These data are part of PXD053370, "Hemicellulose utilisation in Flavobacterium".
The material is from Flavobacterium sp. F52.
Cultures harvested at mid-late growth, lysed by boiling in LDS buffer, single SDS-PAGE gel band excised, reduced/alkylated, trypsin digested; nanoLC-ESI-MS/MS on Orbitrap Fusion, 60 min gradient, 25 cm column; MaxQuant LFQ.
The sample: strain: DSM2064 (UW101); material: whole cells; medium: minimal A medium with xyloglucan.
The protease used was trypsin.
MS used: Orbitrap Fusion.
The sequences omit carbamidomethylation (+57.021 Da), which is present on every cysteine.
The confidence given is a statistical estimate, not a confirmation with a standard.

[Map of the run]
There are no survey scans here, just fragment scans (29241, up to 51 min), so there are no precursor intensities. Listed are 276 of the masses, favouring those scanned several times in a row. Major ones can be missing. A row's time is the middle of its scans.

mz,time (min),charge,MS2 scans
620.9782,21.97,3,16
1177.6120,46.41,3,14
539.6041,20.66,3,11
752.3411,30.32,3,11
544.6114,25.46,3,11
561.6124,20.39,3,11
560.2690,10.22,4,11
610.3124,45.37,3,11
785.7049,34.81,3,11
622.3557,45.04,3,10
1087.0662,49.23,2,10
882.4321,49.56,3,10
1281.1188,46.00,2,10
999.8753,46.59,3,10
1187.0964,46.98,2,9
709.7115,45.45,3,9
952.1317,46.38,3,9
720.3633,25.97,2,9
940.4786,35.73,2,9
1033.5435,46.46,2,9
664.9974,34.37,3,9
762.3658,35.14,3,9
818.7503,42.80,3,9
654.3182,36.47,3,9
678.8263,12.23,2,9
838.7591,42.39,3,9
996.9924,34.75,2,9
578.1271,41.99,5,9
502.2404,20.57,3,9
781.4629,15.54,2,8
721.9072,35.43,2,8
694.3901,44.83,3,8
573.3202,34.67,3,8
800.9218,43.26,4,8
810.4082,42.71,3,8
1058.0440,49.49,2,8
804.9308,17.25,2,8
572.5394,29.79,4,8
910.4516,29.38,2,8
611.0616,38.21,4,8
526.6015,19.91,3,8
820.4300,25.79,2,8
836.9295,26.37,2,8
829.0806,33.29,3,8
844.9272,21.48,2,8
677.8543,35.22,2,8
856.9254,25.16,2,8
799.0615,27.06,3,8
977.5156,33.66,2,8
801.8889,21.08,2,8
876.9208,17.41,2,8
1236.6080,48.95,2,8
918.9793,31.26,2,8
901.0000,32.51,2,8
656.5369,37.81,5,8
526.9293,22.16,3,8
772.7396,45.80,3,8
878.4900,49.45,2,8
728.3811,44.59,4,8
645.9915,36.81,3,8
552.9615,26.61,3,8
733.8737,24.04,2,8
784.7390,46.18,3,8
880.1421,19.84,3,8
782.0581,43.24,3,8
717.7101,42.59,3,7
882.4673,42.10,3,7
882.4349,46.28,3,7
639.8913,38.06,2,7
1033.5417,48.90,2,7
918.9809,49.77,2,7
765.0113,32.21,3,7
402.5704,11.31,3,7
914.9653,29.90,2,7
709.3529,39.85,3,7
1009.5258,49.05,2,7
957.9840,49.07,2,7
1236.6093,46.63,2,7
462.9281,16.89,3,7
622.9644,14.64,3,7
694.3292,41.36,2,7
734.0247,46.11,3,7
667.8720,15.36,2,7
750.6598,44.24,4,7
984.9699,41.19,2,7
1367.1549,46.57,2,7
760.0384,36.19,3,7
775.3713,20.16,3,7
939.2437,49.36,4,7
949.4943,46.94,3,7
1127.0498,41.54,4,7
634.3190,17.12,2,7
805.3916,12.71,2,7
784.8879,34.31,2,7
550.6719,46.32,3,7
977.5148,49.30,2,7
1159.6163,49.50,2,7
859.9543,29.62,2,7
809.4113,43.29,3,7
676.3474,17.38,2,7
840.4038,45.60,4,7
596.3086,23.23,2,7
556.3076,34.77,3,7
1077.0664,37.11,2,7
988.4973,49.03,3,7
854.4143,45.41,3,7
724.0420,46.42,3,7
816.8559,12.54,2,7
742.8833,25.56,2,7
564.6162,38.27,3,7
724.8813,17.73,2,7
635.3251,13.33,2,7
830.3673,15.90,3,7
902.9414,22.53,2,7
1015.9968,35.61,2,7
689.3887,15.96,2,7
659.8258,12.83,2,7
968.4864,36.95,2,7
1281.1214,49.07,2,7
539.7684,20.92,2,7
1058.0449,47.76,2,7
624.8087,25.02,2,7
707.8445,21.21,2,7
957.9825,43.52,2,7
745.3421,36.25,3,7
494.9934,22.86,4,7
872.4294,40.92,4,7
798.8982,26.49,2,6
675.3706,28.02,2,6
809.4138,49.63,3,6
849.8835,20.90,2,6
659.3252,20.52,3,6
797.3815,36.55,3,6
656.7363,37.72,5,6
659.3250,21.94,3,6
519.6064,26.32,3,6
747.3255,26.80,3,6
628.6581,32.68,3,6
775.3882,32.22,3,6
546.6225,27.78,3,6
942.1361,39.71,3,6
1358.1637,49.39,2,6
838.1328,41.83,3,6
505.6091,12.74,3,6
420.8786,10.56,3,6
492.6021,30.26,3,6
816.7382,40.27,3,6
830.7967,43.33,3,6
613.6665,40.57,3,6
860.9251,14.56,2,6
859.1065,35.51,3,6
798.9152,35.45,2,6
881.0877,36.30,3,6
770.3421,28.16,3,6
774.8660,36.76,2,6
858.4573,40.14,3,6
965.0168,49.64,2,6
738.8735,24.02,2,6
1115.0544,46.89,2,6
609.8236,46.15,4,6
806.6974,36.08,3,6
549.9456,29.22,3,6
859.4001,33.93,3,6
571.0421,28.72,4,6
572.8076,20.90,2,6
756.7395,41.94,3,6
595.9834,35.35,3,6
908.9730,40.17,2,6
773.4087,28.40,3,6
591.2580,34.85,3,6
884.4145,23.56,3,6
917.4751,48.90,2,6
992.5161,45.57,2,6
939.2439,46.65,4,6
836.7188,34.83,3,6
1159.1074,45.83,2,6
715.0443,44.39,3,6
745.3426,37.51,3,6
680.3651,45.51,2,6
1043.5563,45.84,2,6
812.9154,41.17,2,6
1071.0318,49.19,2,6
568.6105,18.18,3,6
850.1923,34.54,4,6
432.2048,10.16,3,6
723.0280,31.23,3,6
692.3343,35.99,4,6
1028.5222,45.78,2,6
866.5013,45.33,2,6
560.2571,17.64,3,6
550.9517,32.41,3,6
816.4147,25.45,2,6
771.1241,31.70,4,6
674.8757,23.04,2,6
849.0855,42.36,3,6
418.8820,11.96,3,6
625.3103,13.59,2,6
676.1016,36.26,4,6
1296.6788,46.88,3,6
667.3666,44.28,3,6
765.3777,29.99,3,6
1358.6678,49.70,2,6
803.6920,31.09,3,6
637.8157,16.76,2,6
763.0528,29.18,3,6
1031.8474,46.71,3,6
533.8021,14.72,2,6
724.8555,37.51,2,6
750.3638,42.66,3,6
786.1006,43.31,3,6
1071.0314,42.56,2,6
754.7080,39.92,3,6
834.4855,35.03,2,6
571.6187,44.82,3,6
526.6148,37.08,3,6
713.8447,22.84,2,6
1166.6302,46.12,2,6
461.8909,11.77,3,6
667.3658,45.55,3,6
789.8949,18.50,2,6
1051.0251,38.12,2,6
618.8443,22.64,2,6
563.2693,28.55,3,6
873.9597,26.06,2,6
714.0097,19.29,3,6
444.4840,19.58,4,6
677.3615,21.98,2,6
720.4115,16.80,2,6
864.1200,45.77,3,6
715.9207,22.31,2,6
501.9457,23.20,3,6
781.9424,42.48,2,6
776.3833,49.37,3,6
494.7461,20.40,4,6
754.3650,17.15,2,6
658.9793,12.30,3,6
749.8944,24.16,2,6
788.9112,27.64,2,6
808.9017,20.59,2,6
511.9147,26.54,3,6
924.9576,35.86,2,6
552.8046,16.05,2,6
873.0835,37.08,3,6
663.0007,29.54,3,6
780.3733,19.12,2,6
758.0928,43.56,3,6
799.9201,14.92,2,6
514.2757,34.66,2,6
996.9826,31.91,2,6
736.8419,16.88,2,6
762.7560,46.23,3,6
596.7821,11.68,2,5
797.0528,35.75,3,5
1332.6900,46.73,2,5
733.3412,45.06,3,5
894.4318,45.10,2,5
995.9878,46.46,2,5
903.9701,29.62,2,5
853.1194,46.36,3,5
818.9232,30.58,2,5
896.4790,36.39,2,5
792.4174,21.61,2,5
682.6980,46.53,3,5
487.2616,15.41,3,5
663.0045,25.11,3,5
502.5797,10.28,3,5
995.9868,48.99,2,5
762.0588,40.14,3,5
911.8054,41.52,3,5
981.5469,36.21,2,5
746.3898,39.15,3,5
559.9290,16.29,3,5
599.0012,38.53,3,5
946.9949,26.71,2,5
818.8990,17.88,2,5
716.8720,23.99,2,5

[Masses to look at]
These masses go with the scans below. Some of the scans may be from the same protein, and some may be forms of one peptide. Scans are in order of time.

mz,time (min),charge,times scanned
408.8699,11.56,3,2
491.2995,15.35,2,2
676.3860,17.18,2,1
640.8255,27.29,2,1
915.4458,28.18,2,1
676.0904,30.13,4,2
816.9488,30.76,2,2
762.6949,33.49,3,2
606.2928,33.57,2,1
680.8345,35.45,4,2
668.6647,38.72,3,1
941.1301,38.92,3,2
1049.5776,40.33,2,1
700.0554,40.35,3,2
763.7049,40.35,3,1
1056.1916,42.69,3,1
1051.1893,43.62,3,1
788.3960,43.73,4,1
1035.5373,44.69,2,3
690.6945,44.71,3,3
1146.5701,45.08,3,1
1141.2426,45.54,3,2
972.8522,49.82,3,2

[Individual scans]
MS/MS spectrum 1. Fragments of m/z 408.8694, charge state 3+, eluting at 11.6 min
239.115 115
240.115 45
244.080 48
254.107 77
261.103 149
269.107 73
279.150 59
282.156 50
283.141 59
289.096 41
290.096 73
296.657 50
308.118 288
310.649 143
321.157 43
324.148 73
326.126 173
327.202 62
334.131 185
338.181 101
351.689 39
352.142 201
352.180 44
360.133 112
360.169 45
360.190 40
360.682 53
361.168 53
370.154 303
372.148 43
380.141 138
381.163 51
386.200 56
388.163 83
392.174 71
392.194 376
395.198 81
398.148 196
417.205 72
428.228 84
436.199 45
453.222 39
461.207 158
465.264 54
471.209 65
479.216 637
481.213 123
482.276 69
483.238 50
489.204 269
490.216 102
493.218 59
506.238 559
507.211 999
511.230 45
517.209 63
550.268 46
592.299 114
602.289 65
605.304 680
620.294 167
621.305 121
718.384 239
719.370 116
Proposed peptide: HTMHIINCAK (confidence 0.90)
Peak annotations: 507.211 = b4; 605.304 = y5; 479.216 = a4; 370.154 = b3; 489.204 = b4-H2O; 718.384 = y6; 352.142 = b3-H2O; 620.294 = b5; 310.649 = b5²⁺; 239.115 = b2; 592.299 = a5; 428.228 = y7²⁺; 388.163 = INC internal; 254.107 = b4²⁺; 602.289 = b5-H2O; 483.238 = TMHI internal; 360.169 = y3-H2O

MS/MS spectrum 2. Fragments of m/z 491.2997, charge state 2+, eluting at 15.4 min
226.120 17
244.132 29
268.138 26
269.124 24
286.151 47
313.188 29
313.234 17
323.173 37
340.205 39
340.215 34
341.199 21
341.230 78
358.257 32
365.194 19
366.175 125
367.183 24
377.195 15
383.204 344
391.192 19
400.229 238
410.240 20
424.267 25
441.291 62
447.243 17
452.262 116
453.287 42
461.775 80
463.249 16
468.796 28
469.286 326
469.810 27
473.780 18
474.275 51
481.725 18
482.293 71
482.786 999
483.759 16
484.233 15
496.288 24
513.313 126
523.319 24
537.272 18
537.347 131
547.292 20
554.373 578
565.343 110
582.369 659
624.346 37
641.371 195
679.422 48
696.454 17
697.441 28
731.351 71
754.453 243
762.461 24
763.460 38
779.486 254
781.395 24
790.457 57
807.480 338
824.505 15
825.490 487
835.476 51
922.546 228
Proposed peptide: RALQIPQR (confidence 0.99)
Peak annotations: 482.786 = precursor-NH3²⁺; 582.369 = b5; 554.373 = a5; 825.490 = y7; 383.204 = y3-NH3; 807.480 = b7; 469.286 = b4; 779.486 = a7; 754.453 = y6; 400.229 = y3; 641.371 = y5; 513.313 = y4; 452.262 = b4-NH3; 565.343 = b5-NH3; 341.230 = b3; 482.293 = precursor-H2O²⁺; 441.291 = a4; 790.457 = b7-NH3; 679.422 = b6; 286.151 = y2-NH3; 624.346 = y5-NH3; 340.215 = b6²⁺; 313.188 = ALQ internal; 496.288 = y4-NH3; 226.120 = PQ internal; 313.234 = a3

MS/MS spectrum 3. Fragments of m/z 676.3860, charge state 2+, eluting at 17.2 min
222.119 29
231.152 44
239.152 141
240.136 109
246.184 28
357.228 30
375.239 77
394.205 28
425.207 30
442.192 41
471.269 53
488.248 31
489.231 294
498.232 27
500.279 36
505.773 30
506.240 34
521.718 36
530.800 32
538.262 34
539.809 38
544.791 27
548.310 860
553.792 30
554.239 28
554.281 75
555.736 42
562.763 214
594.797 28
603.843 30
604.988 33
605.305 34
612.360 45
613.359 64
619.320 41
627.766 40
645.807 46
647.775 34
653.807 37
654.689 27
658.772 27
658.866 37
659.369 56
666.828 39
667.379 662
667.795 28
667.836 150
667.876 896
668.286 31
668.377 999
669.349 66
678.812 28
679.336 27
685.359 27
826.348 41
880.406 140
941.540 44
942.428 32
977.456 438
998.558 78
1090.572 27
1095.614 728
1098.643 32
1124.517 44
Proposed peptide: QKPGPNNSLGLVK (confidence 0.90)
Peak annotations: 668.377 = precursor-NH3²⁺ 13C; 667.876 = precursor-NH3²⁺; 548.310 = y11²⁺; 1095.614 = y11; 667.379 = precursor-H2O²⁺; 239.152 = b2-H2O; 240.136 = b2-NH3; 998.558 = y10; 471.269 = y9²⁺; 612.360 = y12²⁺; 941.540 = y9; 605.305 = b6-NH3; 488.248 = b10-H2O²⁺; 553.792 = b11²⁺; 603.843 = y12-NH3²⁺; 394.205 = b4-NH3; 246.184 = y2; 544.791 = b11-H2O²⁺
Probably mixed in: KVFPPTEENYK, charge 2, m/z 676.35; its peaks: 375.239 = b3; 880.406 = y7; 977.456 = y8; 1124.517 = y9

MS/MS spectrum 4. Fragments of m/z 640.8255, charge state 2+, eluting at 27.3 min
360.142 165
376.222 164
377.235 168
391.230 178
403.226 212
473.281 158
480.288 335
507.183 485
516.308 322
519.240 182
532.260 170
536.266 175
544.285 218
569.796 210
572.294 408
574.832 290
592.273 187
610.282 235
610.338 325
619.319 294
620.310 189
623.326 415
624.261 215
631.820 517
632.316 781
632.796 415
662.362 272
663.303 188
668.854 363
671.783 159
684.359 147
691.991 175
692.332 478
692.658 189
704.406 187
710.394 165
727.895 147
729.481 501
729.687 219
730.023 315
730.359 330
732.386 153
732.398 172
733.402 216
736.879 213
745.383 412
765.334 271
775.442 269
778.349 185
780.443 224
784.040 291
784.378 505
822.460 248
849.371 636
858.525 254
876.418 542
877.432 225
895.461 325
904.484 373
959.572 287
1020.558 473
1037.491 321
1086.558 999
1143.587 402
Proposed peptide: HGPIMNDLLDR (confidence 0.99)
Peak annotations: 1086.558 = y9; 632.316 = precursor-NH3²⁺; 876.418 = y7; 631.820 = precursor-H2O²⁺; 745.383 = y6; 572.294 = y10²⁺; 1143.587 = y10; 516.308 = y4; 765.334 = b7; 403.226 = y3; 536.266 = b5

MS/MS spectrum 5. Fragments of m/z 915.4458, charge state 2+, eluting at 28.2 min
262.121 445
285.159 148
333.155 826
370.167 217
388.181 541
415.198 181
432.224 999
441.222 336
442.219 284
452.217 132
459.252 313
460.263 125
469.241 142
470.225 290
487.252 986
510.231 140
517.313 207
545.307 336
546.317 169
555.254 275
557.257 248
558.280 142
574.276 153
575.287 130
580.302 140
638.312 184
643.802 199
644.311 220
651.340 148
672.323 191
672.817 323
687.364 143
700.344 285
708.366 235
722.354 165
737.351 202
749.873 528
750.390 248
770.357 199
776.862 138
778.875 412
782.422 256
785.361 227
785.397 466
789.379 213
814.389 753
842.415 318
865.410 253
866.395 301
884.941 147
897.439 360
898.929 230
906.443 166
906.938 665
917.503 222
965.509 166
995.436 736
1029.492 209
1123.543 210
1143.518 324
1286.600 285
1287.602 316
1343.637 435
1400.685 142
Proposed peptide: TTANVSLDMDKVNYMK (confidence 0.90)
Peak annotations: 487.252 = b5; 814.389 = y14²⁺; 906.938 = precursor-NH3²⁺; 388.181 = b4; 1343.637 = y11; 778.875 = y13²⁺; 897.439 = y7; 441.222 = y3; 1143.518 = y9; 459.252 = a5; 470.225 = b5-NH3; 555.254 = y4; 782.422 = y6; 557.257 = b6-NH3; 785.361 = b8-NH3; 370.167 = b4-H2O; 770.357 = y13-NH3²⁺; 672.323 = y11²⁺; 638.312 = b12²⁺; 906.443 = precursor-H2O²⁺; 574.276 = b6; 687.364 = b7; 469.241 = b5-H2O; 776.862 = b14²⁺
Probably mixed in: FNAVIYKEENLYGDR, charge 2, m/z 915.95; its peaks: 333.155 = b3; 432.224 = b4; 510.231 = y4; 545.307 = b5; 708.366 = b6; 737.351 = y6; 866.395 = y7; 965.509 = b8; 995.436 = y8; 1286.600 = y10

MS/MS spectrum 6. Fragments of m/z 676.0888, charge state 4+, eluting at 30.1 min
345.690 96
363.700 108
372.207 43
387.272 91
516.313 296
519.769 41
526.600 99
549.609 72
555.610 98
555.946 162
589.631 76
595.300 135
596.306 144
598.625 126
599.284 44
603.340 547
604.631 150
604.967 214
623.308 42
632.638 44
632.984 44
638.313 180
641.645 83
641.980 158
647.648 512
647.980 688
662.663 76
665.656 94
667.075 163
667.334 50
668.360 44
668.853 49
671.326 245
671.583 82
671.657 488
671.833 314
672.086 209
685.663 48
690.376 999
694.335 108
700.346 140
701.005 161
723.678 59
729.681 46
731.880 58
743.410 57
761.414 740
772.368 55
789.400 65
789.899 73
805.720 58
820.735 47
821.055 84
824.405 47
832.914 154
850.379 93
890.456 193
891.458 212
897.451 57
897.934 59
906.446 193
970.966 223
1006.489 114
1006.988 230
Proposed peptide: IKEGIDDAKHNLQDSFEASSEVLR (confidence 0.90)
Peak annotations: 690.376 = y6; 761.414 = y7; 647.980 = b17³⁺ 13C; 603.340 = y5; 647.648 = b17³⁺; 671.657 = b18³⁺ 13C; 671.833 = precursor-NH3⁴⁺; 516.313 = y4; 671.326 = b18³⁺; 1006.988 = b18²⁺ 13C; 970.966 = b17²⁺; 604.967 = b16³⁺ 13C; 891.458 = y8 13C; 672.086 = precursor-NH3⁴⁺ 13C; 890.456 = y8; 906.446 = b16²⁺; 555.946 = b15³⁺ 13C; 832.914 = b15²⁺; 604.631 = b16³⁺; 700.346 = b19³⁺; 1006.489 = b18²⁺; 526.600 = b14³⁺; 555.610 = b15³⁺; 345.690 = y6²⁺; 387.272 = y3; 671.583 = precursor-H2O⁴⁺; 789.899 = b14²⁺ 13C; 789.400 = b14²⁺; 897.934 = b16-NH3²⁺; 731.880 = b13²⁺; 743.410 = y7-H2O; 897.451 = b16-H2O²⁺; 772.368 = b21³⁺; 820.735 = y22³⁺; 824.405 = b8-H2O; 372.207 = y7-H2O²⁺

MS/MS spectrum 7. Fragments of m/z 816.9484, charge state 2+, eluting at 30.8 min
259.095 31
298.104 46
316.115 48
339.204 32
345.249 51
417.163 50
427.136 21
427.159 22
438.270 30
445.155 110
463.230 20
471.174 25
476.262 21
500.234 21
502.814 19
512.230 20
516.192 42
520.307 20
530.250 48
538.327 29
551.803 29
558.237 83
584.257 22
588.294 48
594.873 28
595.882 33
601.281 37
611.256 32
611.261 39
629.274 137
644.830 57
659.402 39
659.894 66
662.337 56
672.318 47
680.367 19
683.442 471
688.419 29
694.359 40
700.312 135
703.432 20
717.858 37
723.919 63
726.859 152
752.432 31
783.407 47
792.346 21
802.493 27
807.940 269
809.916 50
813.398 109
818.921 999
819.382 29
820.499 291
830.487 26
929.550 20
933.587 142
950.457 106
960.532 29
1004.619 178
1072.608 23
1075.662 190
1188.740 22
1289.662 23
Proposed peptide: EGEELAALHPQIVVK (confidence 0.99)
Peak annotations: 683.442 = y6; 820.499 = y7; 807.940 = precursor-H2O²⁺; 1075.662 = y10; 1004.619 = y9; 933.587 = y8; 629.274 = b6; 700.312 = b7; 445.155 = b4; 813.398 = b8; 950.457 = b9; 558.237 = b5; 723.919 = y13²⁺; 644.830 = b12²⁺; 345.249 = y3; 417.163 = a4; 316.115 = b3; 588.294 = b11²⁺; 672.318 = a7; 298.104 = b3-H2O; 694.359 = b13²⁺; 659.402 = y12²⁺; 611.261 = b6-H2O; 601.281 = a6; 339.204 = PQI internal; 752.432 = y14²⁺; 438.270 = PQIV internal; 538.327 = y10²⁺; 594.873 = y11²⁺; 1188.740 = y11; 476.262 = LHPQ internal; 502.814 = y9²⁺

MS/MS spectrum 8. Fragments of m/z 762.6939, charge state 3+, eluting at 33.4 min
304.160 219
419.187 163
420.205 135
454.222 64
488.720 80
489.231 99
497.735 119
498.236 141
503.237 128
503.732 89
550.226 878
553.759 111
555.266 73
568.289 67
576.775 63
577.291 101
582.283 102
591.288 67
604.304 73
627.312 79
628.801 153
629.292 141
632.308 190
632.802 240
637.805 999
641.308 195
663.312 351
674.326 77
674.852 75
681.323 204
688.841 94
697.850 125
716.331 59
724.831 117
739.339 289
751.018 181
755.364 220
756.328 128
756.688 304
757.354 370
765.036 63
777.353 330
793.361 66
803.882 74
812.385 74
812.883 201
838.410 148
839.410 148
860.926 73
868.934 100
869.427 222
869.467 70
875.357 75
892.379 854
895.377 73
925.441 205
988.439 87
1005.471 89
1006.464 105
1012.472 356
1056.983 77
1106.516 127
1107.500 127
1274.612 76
Proposed peptide: AYKDNFVSSPATIDNIMN(+0.98)ER (confidence 0.99)
Peak annotations: 637.805 = y11²⁺; 550.226 = y4; 892.379 = y7; 1012.472 = b9; 663.312 = y5; 777.353 = y6; 756.688 = precursor-H2O³⁺; 739.339 = b6; 632.802 = b12-NH3²⁺; 755.364 = b14²⁺; 304.160 = y2; 925.441 = b8; 681.323 = y12²⁺; 641.308 = b12²⁺; 632.308 = b12-H2O²⁺; 419.187 = y3; 628.801 = y11-H2O²⁺; 838.410 = b7; 839.410 = b7 13C; 498.236 = b9-H2O²⁺ 13C; 629.292 = y11-NH3²⁺; 503.237 = y8²⁺; 1106.516 = y9; 697.850 = b13²⁺; 497.735 = b9-H2O²⁺; 724.831 = y13²⁺; 553.759 = y9²⁺; 868.934 = b16²⁺; 688.841 = b13-H2O²⁺; 1005.471 = y8; 988.439 = y8-NH3; 1274.612 = y11; 875.357 = y7-NH3; 803.882 = b15-NH3²⁺; 812.385 = b15²⁺; 555.266 = b10²⁺; 454.222 = b8-H2O²⁺; 716.331 = y13-NH3²⁺

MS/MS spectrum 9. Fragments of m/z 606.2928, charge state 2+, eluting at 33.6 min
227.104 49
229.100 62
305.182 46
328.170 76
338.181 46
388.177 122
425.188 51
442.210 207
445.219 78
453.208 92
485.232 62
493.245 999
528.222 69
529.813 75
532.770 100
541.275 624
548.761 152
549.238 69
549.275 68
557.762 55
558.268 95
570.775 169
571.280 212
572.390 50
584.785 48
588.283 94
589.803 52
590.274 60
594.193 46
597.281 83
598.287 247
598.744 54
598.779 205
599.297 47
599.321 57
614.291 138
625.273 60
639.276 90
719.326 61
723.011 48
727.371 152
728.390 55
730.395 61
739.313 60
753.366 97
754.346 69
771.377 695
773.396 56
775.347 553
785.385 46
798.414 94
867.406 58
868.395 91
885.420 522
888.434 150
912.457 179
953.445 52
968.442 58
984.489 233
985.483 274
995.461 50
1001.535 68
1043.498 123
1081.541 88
Proposed peptide: APMNALEFYR (confidence 0.90)
Peak annotations: 571.280 = y9²⁺ 13C; 912.457 = y7; 570.775 = y9²⁺; 727.371 = y5; 614.291 = y4; 1043.498 = y8; 798.414 = y6; 597.281 = precursor-H2O²⁺; 338.181 = y2

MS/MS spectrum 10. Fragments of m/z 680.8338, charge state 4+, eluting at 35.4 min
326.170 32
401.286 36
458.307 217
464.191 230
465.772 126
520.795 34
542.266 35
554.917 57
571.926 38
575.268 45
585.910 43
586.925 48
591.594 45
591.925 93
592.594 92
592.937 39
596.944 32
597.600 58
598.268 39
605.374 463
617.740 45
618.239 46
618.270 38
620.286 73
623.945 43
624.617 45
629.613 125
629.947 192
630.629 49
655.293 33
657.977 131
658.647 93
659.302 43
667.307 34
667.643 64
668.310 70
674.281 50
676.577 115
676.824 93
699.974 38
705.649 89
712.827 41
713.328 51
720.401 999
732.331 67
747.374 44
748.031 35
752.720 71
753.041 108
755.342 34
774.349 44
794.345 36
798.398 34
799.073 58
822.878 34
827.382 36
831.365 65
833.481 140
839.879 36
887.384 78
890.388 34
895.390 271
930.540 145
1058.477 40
Proposed peptide: YYHPEYEDHLKADQPLDFGLIR selected as M+1 (confidence 0.90)
Peak annotations: 720.401 = y6; 605.374 = y5; 895.390 = b14²⁺; 464.191 = b3; 458.307 = y4; 629.947 = b15³⁺ 13C; 930.540 = y8; 833.481 = y7; 465.772 = y8²⁺; 629.613 = b15³⁺; 705.649 = b17³⁺; 752.720 = y19³⁺; 831.365 = b13²⁺; 667.643 = b16³⁺ 13C; 674.281 = b10²⁺; 618.239 = b9²⁺ 13C; 617.740 = b9²⁺; 401.286 = y3; 667.307 = b16³⁺; 798.398 = y20³⁺; 520.795 = y9-H2O²⁺; 326.170 = PLD internal

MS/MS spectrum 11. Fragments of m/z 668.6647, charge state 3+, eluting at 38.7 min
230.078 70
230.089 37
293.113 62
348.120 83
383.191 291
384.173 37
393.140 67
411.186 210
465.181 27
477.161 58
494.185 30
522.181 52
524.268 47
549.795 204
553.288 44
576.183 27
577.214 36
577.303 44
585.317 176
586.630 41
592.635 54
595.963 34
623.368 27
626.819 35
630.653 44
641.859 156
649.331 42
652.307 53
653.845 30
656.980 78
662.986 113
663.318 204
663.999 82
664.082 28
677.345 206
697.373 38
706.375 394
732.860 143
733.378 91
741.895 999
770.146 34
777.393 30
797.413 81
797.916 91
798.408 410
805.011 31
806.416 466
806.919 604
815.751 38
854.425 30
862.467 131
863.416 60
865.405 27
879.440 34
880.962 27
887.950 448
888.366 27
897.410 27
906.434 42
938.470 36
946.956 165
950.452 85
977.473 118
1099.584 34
Proposed peptide: DNYEAELAHVETELSKR (confidence 0.90)
Peak annotations: 741.895 = y13²⁺; 806.919 = y14²⁺ 13C; 806.416 = y14²⁺; 887.950 = y15²⁺; 706.375 = y12²⁺; 663.318 = precursor-NH3³⁺ 13C; 549.795 = y9²⁺; 585.317 = y10²⁺; 641.859 = y11²⁺; 862.467 = y7; 662.986 = precursor-NH3³⁺; 733.378 = y13-NH3²⁺; 797.916 = y14-NH3²⁺; 797.413 = y14-H2O²⁺; 230.078 = b2; 393.140 = b3; 293.113 = YE internal; 522.181 = b4; 906.434 = b16-H2O²⁺; 697.373 = y12-H2O²⁺; 879.440 = y15-NH3²⁺; 494.185 = a4; 888.366 = b8-H2O; 576.183 = b5-NH3

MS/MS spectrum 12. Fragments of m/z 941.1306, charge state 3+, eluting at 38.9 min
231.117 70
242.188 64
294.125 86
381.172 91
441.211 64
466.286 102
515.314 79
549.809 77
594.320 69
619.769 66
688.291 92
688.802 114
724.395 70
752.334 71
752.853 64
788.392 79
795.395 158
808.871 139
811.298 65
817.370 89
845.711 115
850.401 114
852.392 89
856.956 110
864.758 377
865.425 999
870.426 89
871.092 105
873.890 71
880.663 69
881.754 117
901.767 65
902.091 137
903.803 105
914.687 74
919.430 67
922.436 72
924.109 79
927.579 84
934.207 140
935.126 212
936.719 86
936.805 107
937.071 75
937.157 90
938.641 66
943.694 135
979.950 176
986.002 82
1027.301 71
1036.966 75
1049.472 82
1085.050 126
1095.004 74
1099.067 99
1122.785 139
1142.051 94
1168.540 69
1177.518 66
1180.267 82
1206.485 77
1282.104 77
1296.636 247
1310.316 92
Proposed peptide: TQPNHNTTTQDHQLENVLDFDIIK (confidence 0.90)
Peak annotations: 864.758 = y22³⁺; 1296.636 = y22²⁺; 935.126 = precursor-H2O³⁺; 979.950 = b17²⁺; 808.871 = b14²⁺; 688.291 = b12²⁺; 752.334 = b13²⁺; 594.320 = y10-H2O²⁺; 619.769 = b11²⁺; 242.188 = y2-H2O; 441.211 = b4

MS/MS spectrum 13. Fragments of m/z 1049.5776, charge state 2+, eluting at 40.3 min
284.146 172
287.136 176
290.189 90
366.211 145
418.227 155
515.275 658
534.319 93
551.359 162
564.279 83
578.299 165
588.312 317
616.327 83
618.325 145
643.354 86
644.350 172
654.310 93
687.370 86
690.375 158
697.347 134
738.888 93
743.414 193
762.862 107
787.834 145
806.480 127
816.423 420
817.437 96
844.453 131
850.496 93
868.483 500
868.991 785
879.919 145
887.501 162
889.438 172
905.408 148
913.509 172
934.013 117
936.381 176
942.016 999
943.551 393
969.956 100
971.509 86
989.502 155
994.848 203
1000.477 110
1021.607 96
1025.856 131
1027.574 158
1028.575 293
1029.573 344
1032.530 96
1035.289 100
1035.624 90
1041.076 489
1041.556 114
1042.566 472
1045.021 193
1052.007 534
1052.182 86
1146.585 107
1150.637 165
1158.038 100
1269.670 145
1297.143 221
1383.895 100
Proposed peptide: SKFPQIDVIVGNIATPEAAK (confidence 0.99)
Peak annotations: 942.016 = y18²⁺; 868.991 = y17²⁺ 13C; 515.275 = y5; 868.483 = y17²⁺; 1041.076 = precursor-NH3²⁺; 816.423 = b7; 1029.573 = b9 13C; 588.312 = b5; 1028.575 = b9; 690.375 = y14-H2O²⁺; 418.227 = y4; 687.370 = y7; 971.509 = y10; 616.327 = y6

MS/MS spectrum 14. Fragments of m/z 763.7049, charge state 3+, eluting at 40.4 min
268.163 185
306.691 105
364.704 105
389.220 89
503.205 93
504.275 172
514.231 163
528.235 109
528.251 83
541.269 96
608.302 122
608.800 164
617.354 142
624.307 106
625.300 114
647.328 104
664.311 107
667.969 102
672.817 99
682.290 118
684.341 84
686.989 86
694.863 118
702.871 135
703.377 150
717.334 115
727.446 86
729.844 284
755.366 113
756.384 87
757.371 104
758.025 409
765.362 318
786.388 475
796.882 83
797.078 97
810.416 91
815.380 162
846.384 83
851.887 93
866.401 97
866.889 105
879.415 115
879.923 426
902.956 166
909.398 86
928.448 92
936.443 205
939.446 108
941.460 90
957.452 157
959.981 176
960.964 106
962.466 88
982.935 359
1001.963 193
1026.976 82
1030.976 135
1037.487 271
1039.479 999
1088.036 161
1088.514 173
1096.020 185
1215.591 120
Proposed peptide: unidentified

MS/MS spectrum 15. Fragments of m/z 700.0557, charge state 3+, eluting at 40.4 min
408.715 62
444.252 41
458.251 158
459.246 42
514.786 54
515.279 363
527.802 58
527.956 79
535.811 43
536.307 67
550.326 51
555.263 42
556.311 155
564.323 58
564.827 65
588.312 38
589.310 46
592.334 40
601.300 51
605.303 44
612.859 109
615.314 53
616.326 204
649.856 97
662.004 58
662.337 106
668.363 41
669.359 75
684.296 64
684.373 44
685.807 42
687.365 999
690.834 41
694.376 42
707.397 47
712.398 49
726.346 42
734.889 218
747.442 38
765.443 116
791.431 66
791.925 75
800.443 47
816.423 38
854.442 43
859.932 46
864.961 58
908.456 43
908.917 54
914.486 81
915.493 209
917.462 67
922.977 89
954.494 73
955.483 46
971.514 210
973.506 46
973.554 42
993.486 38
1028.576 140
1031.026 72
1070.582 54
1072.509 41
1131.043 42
The same neutral mass as scan 13, at another charge and at about the same time. The peaks in common include scan 13's b5, b7, b9, y5, y6, y7 and y10.
Proposed peptide: SKFPQIDVIVGNIATPEAAK (confidence 0.99)
Peak annotations: 687.365 = y7; 515.279 = y5; 971.514 = y10; 915.493 = b8; 616.326 = y6; 458.251 = b8²⁺; 1028.576 = b9; 649.856 = b12²⁺; 914.486 = y9; 669.359 = y7-H2O; 954.494 = y10-NH3; 564.827 = b10²⁺ 13C; 408.715 = b7²⁺; 564.323 = b10²⁺; 1070.582 = y11; 514.786 = b9²⁺; 800.443 = y8; 684.373 = b6-NH3; 694.376 = precursor-NH3³⁺; 592.334 = y12²⁺; 588.312 = b5; 816.423 = b7

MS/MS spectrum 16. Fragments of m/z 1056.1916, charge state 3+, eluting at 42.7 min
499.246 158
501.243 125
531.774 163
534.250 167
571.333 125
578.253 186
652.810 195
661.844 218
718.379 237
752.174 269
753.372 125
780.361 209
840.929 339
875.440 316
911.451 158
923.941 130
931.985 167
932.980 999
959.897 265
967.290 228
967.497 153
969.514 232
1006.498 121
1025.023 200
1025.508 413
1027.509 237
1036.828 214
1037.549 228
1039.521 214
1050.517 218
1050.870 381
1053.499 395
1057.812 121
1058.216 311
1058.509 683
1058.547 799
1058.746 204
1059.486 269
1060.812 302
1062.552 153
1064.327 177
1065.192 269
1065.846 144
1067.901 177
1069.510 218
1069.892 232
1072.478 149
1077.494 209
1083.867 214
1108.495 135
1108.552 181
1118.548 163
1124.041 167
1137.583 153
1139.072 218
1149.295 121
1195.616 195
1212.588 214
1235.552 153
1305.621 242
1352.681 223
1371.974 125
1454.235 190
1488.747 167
Proposed peptide: IAGRPEQAEVEAAIDQAIADGPALAM(+15.99)VNSDK (confidence 0.90)
Peak annotations: 1058.509 = y21²⁺; 875.440 = b17²⁺; 1305.621 = b13-NH3; 718.379 = b14²⁺; 1352.681 = b27²⁺; 661.844 = b13²⁺; 1050.517 = precursor-NH3³⁺; 780.361 = y7; 1025.023 = b20²⁺; 652.810 = y13²⁺; 1454.235 = y28-H2O²⁺; 931.985 = b18²⁺; 1488.747 = y15; 1118.548 = y11; 967.497 = b19²⁺; 1137.583 = b23²⁺

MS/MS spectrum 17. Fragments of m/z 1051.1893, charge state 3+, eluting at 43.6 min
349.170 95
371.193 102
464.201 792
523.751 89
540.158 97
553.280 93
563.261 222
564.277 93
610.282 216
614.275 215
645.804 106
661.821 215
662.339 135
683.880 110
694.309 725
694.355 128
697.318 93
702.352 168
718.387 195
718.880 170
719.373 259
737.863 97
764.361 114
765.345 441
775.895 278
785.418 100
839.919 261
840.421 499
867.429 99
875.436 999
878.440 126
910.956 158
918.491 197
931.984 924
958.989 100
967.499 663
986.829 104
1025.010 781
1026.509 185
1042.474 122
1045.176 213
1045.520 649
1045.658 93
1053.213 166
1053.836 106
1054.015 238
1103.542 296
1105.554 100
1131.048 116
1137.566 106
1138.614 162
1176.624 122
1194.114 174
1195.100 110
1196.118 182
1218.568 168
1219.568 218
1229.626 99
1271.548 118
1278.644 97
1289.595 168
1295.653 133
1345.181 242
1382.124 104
Compared with scan 16, the neutral mass is about 15.01 Da lighter. The peaks in common include that scan's b14²⁺, b17²⁺, b18²⁺, b19²⁺, b20²⁺ and b23²⁺. Shifted by that mass: scan 16's y7 to 765.345, y11 to 1103.542.
Proposed peptide: IAGRPEQAEVEAAIDQAIADGPALAMVN(+0.98)SDK (confidence 0.85); alternatively another sequence or form (confidence 0.15)
Peak annotations: 875.436 = b17²⁺; 931.984 = b18²⁺; 464.201 = y4; 1025.010 = b20²⁺; 694.309 = y6; 967.499 = b19²⁺; 1045.520 = precursor-NH3³⁺; 840.421 = b16²⁺ 13C; 765.345 = y7; 1103.542 = y11; 775.895 = b15²⁺; 839.919 = b16²⁺; 563.261 = y5; 1219.568 = y12 13C; 1045.176 = precursor-H2O³⁺; 718.387 = b14²⁺; 1194.114 = b24²⁺; 1218.568 = y12; 1289.595 = y13; 878.440 = y8; 1137.566 = b23²⁺; 371.193 = VEAA internal; 958.989 = b19-NH3²⁺; 1229.626 = b25²⁺; 349.170 = y3

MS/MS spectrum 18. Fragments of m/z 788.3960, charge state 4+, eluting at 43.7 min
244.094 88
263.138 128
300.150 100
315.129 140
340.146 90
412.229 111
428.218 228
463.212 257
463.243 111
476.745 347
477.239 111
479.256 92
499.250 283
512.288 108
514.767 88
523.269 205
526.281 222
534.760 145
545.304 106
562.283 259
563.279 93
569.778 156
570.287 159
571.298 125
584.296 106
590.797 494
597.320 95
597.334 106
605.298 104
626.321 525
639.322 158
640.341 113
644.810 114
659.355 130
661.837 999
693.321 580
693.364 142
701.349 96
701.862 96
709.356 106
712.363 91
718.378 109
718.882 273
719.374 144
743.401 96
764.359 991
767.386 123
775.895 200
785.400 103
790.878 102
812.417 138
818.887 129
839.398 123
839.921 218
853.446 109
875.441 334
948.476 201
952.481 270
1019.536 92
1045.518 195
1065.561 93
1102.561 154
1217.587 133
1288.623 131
Against scan 17, this peptide measures about 0.99 Da lighter. Recurring here: that scan's b14²⁺, b15²⁺, b16²⁺ and b17²⁺. Moved by the same mass: scan 17's y4 to 463.212, y5 to 562.283, y6 to 693.321, y7 to 764.359, y11 to 1102.561.
Proposed peptide: IAGRPEQAEVEAAIDQAIADGPALAMVNSDK (confidence 0.99)
Peak annotations: 661.837 = b13²⁺; 764.359 = y7; 693.321 = y6; 626.321 = b12²⁺; 590.797 = b11²⁺; 476.745 = b9²⁺; 875.441 = b17²⁺; 952.481 = b9; 562.283 = y5; 463.212 = y4; 526.281 = b10²⁺; 839.921 = b16²⁺; 523.269 = y10²⁺; 948.476 = y9; 775.895 = b15²⁺; 1045.518 = y10; 1102.561 = y11; 315.129 = DQA internal; 1217.587 = y12; 1288.623 = y13; 767.386 = b15-NH3²⁺; 644.810 = y13²⁺; 412.229 = b8²⁺; 718.378 = b14²⁺; 701.349 = y14²⁺; 244.094 = DQ internal; 514.767 = y10-NH3²⁺

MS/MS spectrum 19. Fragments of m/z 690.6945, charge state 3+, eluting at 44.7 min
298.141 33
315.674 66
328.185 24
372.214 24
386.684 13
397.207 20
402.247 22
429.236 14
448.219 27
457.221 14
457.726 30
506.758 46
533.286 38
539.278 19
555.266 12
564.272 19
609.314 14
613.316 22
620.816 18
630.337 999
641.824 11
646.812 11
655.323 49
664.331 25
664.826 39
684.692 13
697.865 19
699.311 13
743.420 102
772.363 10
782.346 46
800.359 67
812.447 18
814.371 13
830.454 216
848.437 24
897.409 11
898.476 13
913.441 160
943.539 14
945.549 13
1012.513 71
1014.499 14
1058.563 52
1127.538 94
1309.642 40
Proposed peptide: VPDLNCTLVDLSLPMLNR (confidence 0.98)
Peak annotations: 630.337 = y5; 830.454 = y7; 913.441 = b8; 743.420 = y6; 1127.538 = b10; 1012.513 = b9; 800.359 = b7; 315.674 = y5²⁺; 1058.563 = y9; 782.346 = b7-H2O; 1309.642 = b12-H2O; 533.286 = y4; 372.214 = y6²⁺; 328.185 = LVD internal; 613.316 = y5-NH3; 402.247 = y3; 539.278 = b5; 812.447 = y7-H2O; 429.236 = TLVD internal; 943.539 = y8; 699.311 = b6; 684.692 = precursor-H2O³⁺; 772.363 = a7

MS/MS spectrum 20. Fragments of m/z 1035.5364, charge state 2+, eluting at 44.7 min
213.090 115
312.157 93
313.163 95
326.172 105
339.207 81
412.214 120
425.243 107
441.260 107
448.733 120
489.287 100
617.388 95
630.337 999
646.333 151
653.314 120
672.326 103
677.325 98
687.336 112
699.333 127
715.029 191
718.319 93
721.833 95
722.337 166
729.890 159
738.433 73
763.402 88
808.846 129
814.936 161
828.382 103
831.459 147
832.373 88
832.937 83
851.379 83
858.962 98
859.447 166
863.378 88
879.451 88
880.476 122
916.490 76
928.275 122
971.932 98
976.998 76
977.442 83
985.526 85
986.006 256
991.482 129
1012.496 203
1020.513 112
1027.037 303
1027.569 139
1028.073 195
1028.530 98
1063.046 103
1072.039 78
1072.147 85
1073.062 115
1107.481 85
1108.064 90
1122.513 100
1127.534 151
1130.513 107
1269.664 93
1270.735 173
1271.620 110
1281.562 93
The same neutral mass as scan 19, in a different charge state and at about the same time. Shared peaks include that scan's b9, b10 and y5.
Proposed peptide: VPDLNCTLVDLSLPMLNR (confidence 0.90)
Peak annotations: 630.337 = y5; 1027.037 = precursor-NH3²⁺; 986.006 = y17²⁺; 1012.496 = b9; 1270.735 = y11; 1127.534 = b10; 425.243 = b4; 326.172 = PDL internal; 312.157 = b3; 976.998 = y17-H2O²⁺

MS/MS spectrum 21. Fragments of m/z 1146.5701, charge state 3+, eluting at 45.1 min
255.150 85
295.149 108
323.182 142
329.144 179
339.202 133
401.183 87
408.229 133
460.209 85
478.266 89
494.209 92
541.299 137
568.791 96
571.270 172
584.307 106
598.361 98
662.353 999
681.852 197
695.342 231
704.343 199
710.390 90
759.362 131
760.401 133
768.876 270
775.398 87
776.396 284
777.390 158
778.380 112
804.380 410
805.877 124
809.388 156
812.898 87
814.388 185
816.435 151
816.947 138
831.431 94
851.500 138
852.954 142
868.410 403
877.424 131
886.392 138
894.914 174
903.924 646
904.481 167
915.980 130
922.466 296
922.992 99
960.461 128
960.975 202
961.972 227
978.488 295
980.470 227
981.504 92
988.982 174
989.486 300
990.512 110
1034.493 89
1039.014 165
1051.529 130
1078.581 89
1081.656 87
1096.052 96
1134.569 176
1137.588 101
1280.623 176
Proposed peptide: FFIDTANLQDIEEAQALGVLDGVTTNPSLM(+15.99)AK (confidence 0.90)
Peak annotations: 662.353 = y6; 922.466 = b8; 978.488 = y9; 776.396 = y7; 695.342 = b6; 681.852 = y13²⁺; 329.144 = EAQ internal; 1134.569 = y11; 809.388 = b7; 816.435 = y16²⁺; 408.229 = b3; 759.362 = y7-NH3; 915.980 = y18²⁺; 295.149 = b2; 478.266 = y4

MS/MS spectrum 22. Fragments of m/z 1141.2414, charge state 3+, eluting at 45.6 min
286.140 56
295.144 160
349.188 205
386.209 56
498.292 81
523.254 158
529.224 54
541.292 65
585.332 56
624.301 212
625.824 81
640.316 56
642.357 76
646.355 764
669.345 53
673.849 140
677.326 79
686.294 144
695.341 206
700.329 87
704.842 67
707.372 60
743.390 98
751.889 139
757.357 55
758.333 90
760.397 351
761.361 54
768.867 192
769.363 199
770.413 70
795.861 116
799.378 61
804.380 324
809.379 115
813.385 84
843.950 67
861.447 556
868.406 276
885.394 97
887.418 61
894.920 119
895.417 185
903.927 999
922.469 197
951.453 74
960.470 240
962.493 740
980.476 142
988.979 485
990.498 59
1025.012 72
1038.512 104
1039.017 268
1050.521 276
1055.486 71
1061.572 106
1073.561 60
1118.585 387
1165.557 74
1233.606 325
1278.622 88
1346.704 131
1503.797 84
Against scan 21, this peptide measures about 15.99 Da lighter. The peaks in common include scan 21's b2, b6, b7 and b8. Moved by the same mass, divided by the ion's charge: scan 21's y6 to 646.355, y7 to 760.397, y9 to 962.493, y11 to 1118.585, y13²⁺ to 673.849.
Proposed peptide: FFIDTANLQDIEEAQALGVLDGVTTNPSLMAK (confidence 0.99)
Peak annotations: 646.355 = y6; 962.493 = y9; 861.447 = y8; 1118.585 = y11; 760.397 = y7; 1233.606 = y12; 1050.521 = b9; 624.301 = b5; 695.341 = b6; 349.188 = y3; 922.469 = b8; 295.144 = b2; 523.254 = b4; 673.849 = y13²⁺; 751.889 = y15²⁺; 1346.704 = y13; 809.379 = b7; 1061.572 = y10; 1278.622 = b11; 677.326 = b6-H2O; 1165.557 = b10; 843.950 = y17²⁺; 286.140 = LDG internal

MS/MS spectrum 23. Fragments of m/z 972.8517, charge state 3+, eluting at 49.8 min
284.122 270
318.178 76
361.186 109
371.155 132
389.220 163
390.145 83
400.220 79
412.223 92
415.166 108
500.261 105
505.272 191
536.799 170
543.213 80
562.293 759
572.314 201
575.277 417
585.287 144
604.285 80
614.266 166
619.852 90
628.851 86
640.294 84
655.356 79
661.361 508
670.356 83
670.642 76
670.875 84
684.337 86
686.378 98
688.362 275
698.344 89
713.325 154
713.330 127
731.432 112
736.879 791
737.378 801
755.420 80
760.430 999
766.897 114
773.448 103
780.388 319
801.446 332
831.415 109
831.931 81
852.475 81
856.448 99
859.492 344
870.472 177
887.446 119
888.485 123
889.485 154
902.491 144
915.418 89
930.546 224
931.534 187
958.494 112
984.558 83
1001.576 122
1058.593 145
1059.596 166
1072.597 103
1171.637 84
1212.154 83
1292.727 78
Proposed peptide: VAFAADILSLAALTSPGEMGAAVVVGTTQR (confidence 0.99)
Peak annotations: 760.430 = y7; 737.378 = y15²⁺ 13C; 736.879 = y15²⁺; 562.293 = y5; 661.361 = y6; 575.277 = b6; 859.492 = y8; 801.446 = b8; 780.388 = y16²⁺; 688.362 = b7; 284.122 = PGE internal; 930.546 = y9; 505.272 = y4; 870.472 = b9-H2O; 1059.596 = y11 13C; 389.220 = b4; 1058.593 = y11; 371.155 = SPGE internal; 888.485 = b9; 1001.576 = b10; 887.446 = y18²⁺; 958.494 = y20²⁺; 361.186 = AFAA internal; 415.166 = PGEM internal; 1072.597 = b11; 1171.637 = y24²⁺; 670.356 = b7-H2O; 984.558 = y10-NH3; 318.178 = b3

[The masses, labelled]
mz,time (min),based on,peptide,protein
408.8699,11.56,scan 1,HTMHIINCAK,Probable transaldolase (A0AAC9GGR2)
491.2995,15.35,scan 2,RALQIPQR,-
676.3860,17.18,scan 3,QKPGPNNSLGLVK,-
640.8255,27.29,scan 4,HGPIMNDLLDR,-
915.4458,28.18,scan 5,TTANVSLDMDKVNYMK,-
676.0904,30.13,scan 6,IKEGIDDAKHNLQDSFEASSEVLR,-
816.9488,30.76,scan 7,EGEELAALHPQIVVK,Probable transaldolase (A0AAC9GGR2)
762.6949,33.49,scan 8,AYKDNFVSSPATIDNIMN(+0.98)ER,-
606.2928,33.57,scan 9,APMNALEFYR,-
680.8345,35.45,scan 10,YYHPEYEDHLKADQPLDFGLIR selected as M+1,-
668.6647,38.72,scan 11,DNYEAELAHVETELSKR,-
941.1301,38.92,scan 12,TQPNHNTTTQDHQLENVLDFDIIK,-
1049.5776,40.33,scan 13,SKFPQIDVIVGNIATPEAAK,-
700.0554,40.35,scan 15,SKFPQIDVIVGNIATPEAAK,-
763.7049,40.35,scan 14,unknown,-
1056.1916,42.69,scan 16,IAGRPEQAEVEAAIDQAIADGPALAM(+15.99)VNSDK,-
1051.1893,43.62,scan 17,IAGRPEQAEVEAAIDQAIADGPALAMVN(+0.98)SDK,-
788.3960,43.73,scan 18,IAGRPEQAEVEAAIDQAIADGPALAMVNSDK,-
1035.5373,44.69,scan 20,VPDLNCTLVDLSLPMLNR,-
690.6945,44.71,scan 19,VPDLNCTLVDLSLPMLNR,-
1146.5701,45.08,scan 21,FFIDTANLQDIEEAQALGVLDGVTTNPSLM(+15.99)AK,Probable transaldolase (A0AAC9GGR2)
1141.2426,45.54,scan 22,FFIDTANLQDIEEAQALGVLDGVTTNPSLMAK,Probable transaldolase (A0AAC9GGR2)
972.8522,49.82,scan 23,VAFAADILSLAALTSPGEMGAAVVVGTTQR,-

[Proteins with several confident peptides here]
- Scans 1, 7, 21 and 22: 3 peptides of Probable transaldolase (tal_1, A0AAC9GGR2, Flavobacterium anhuiense). These scans cover residues 3-34, 73-87 and 171-180 of its 218 residues.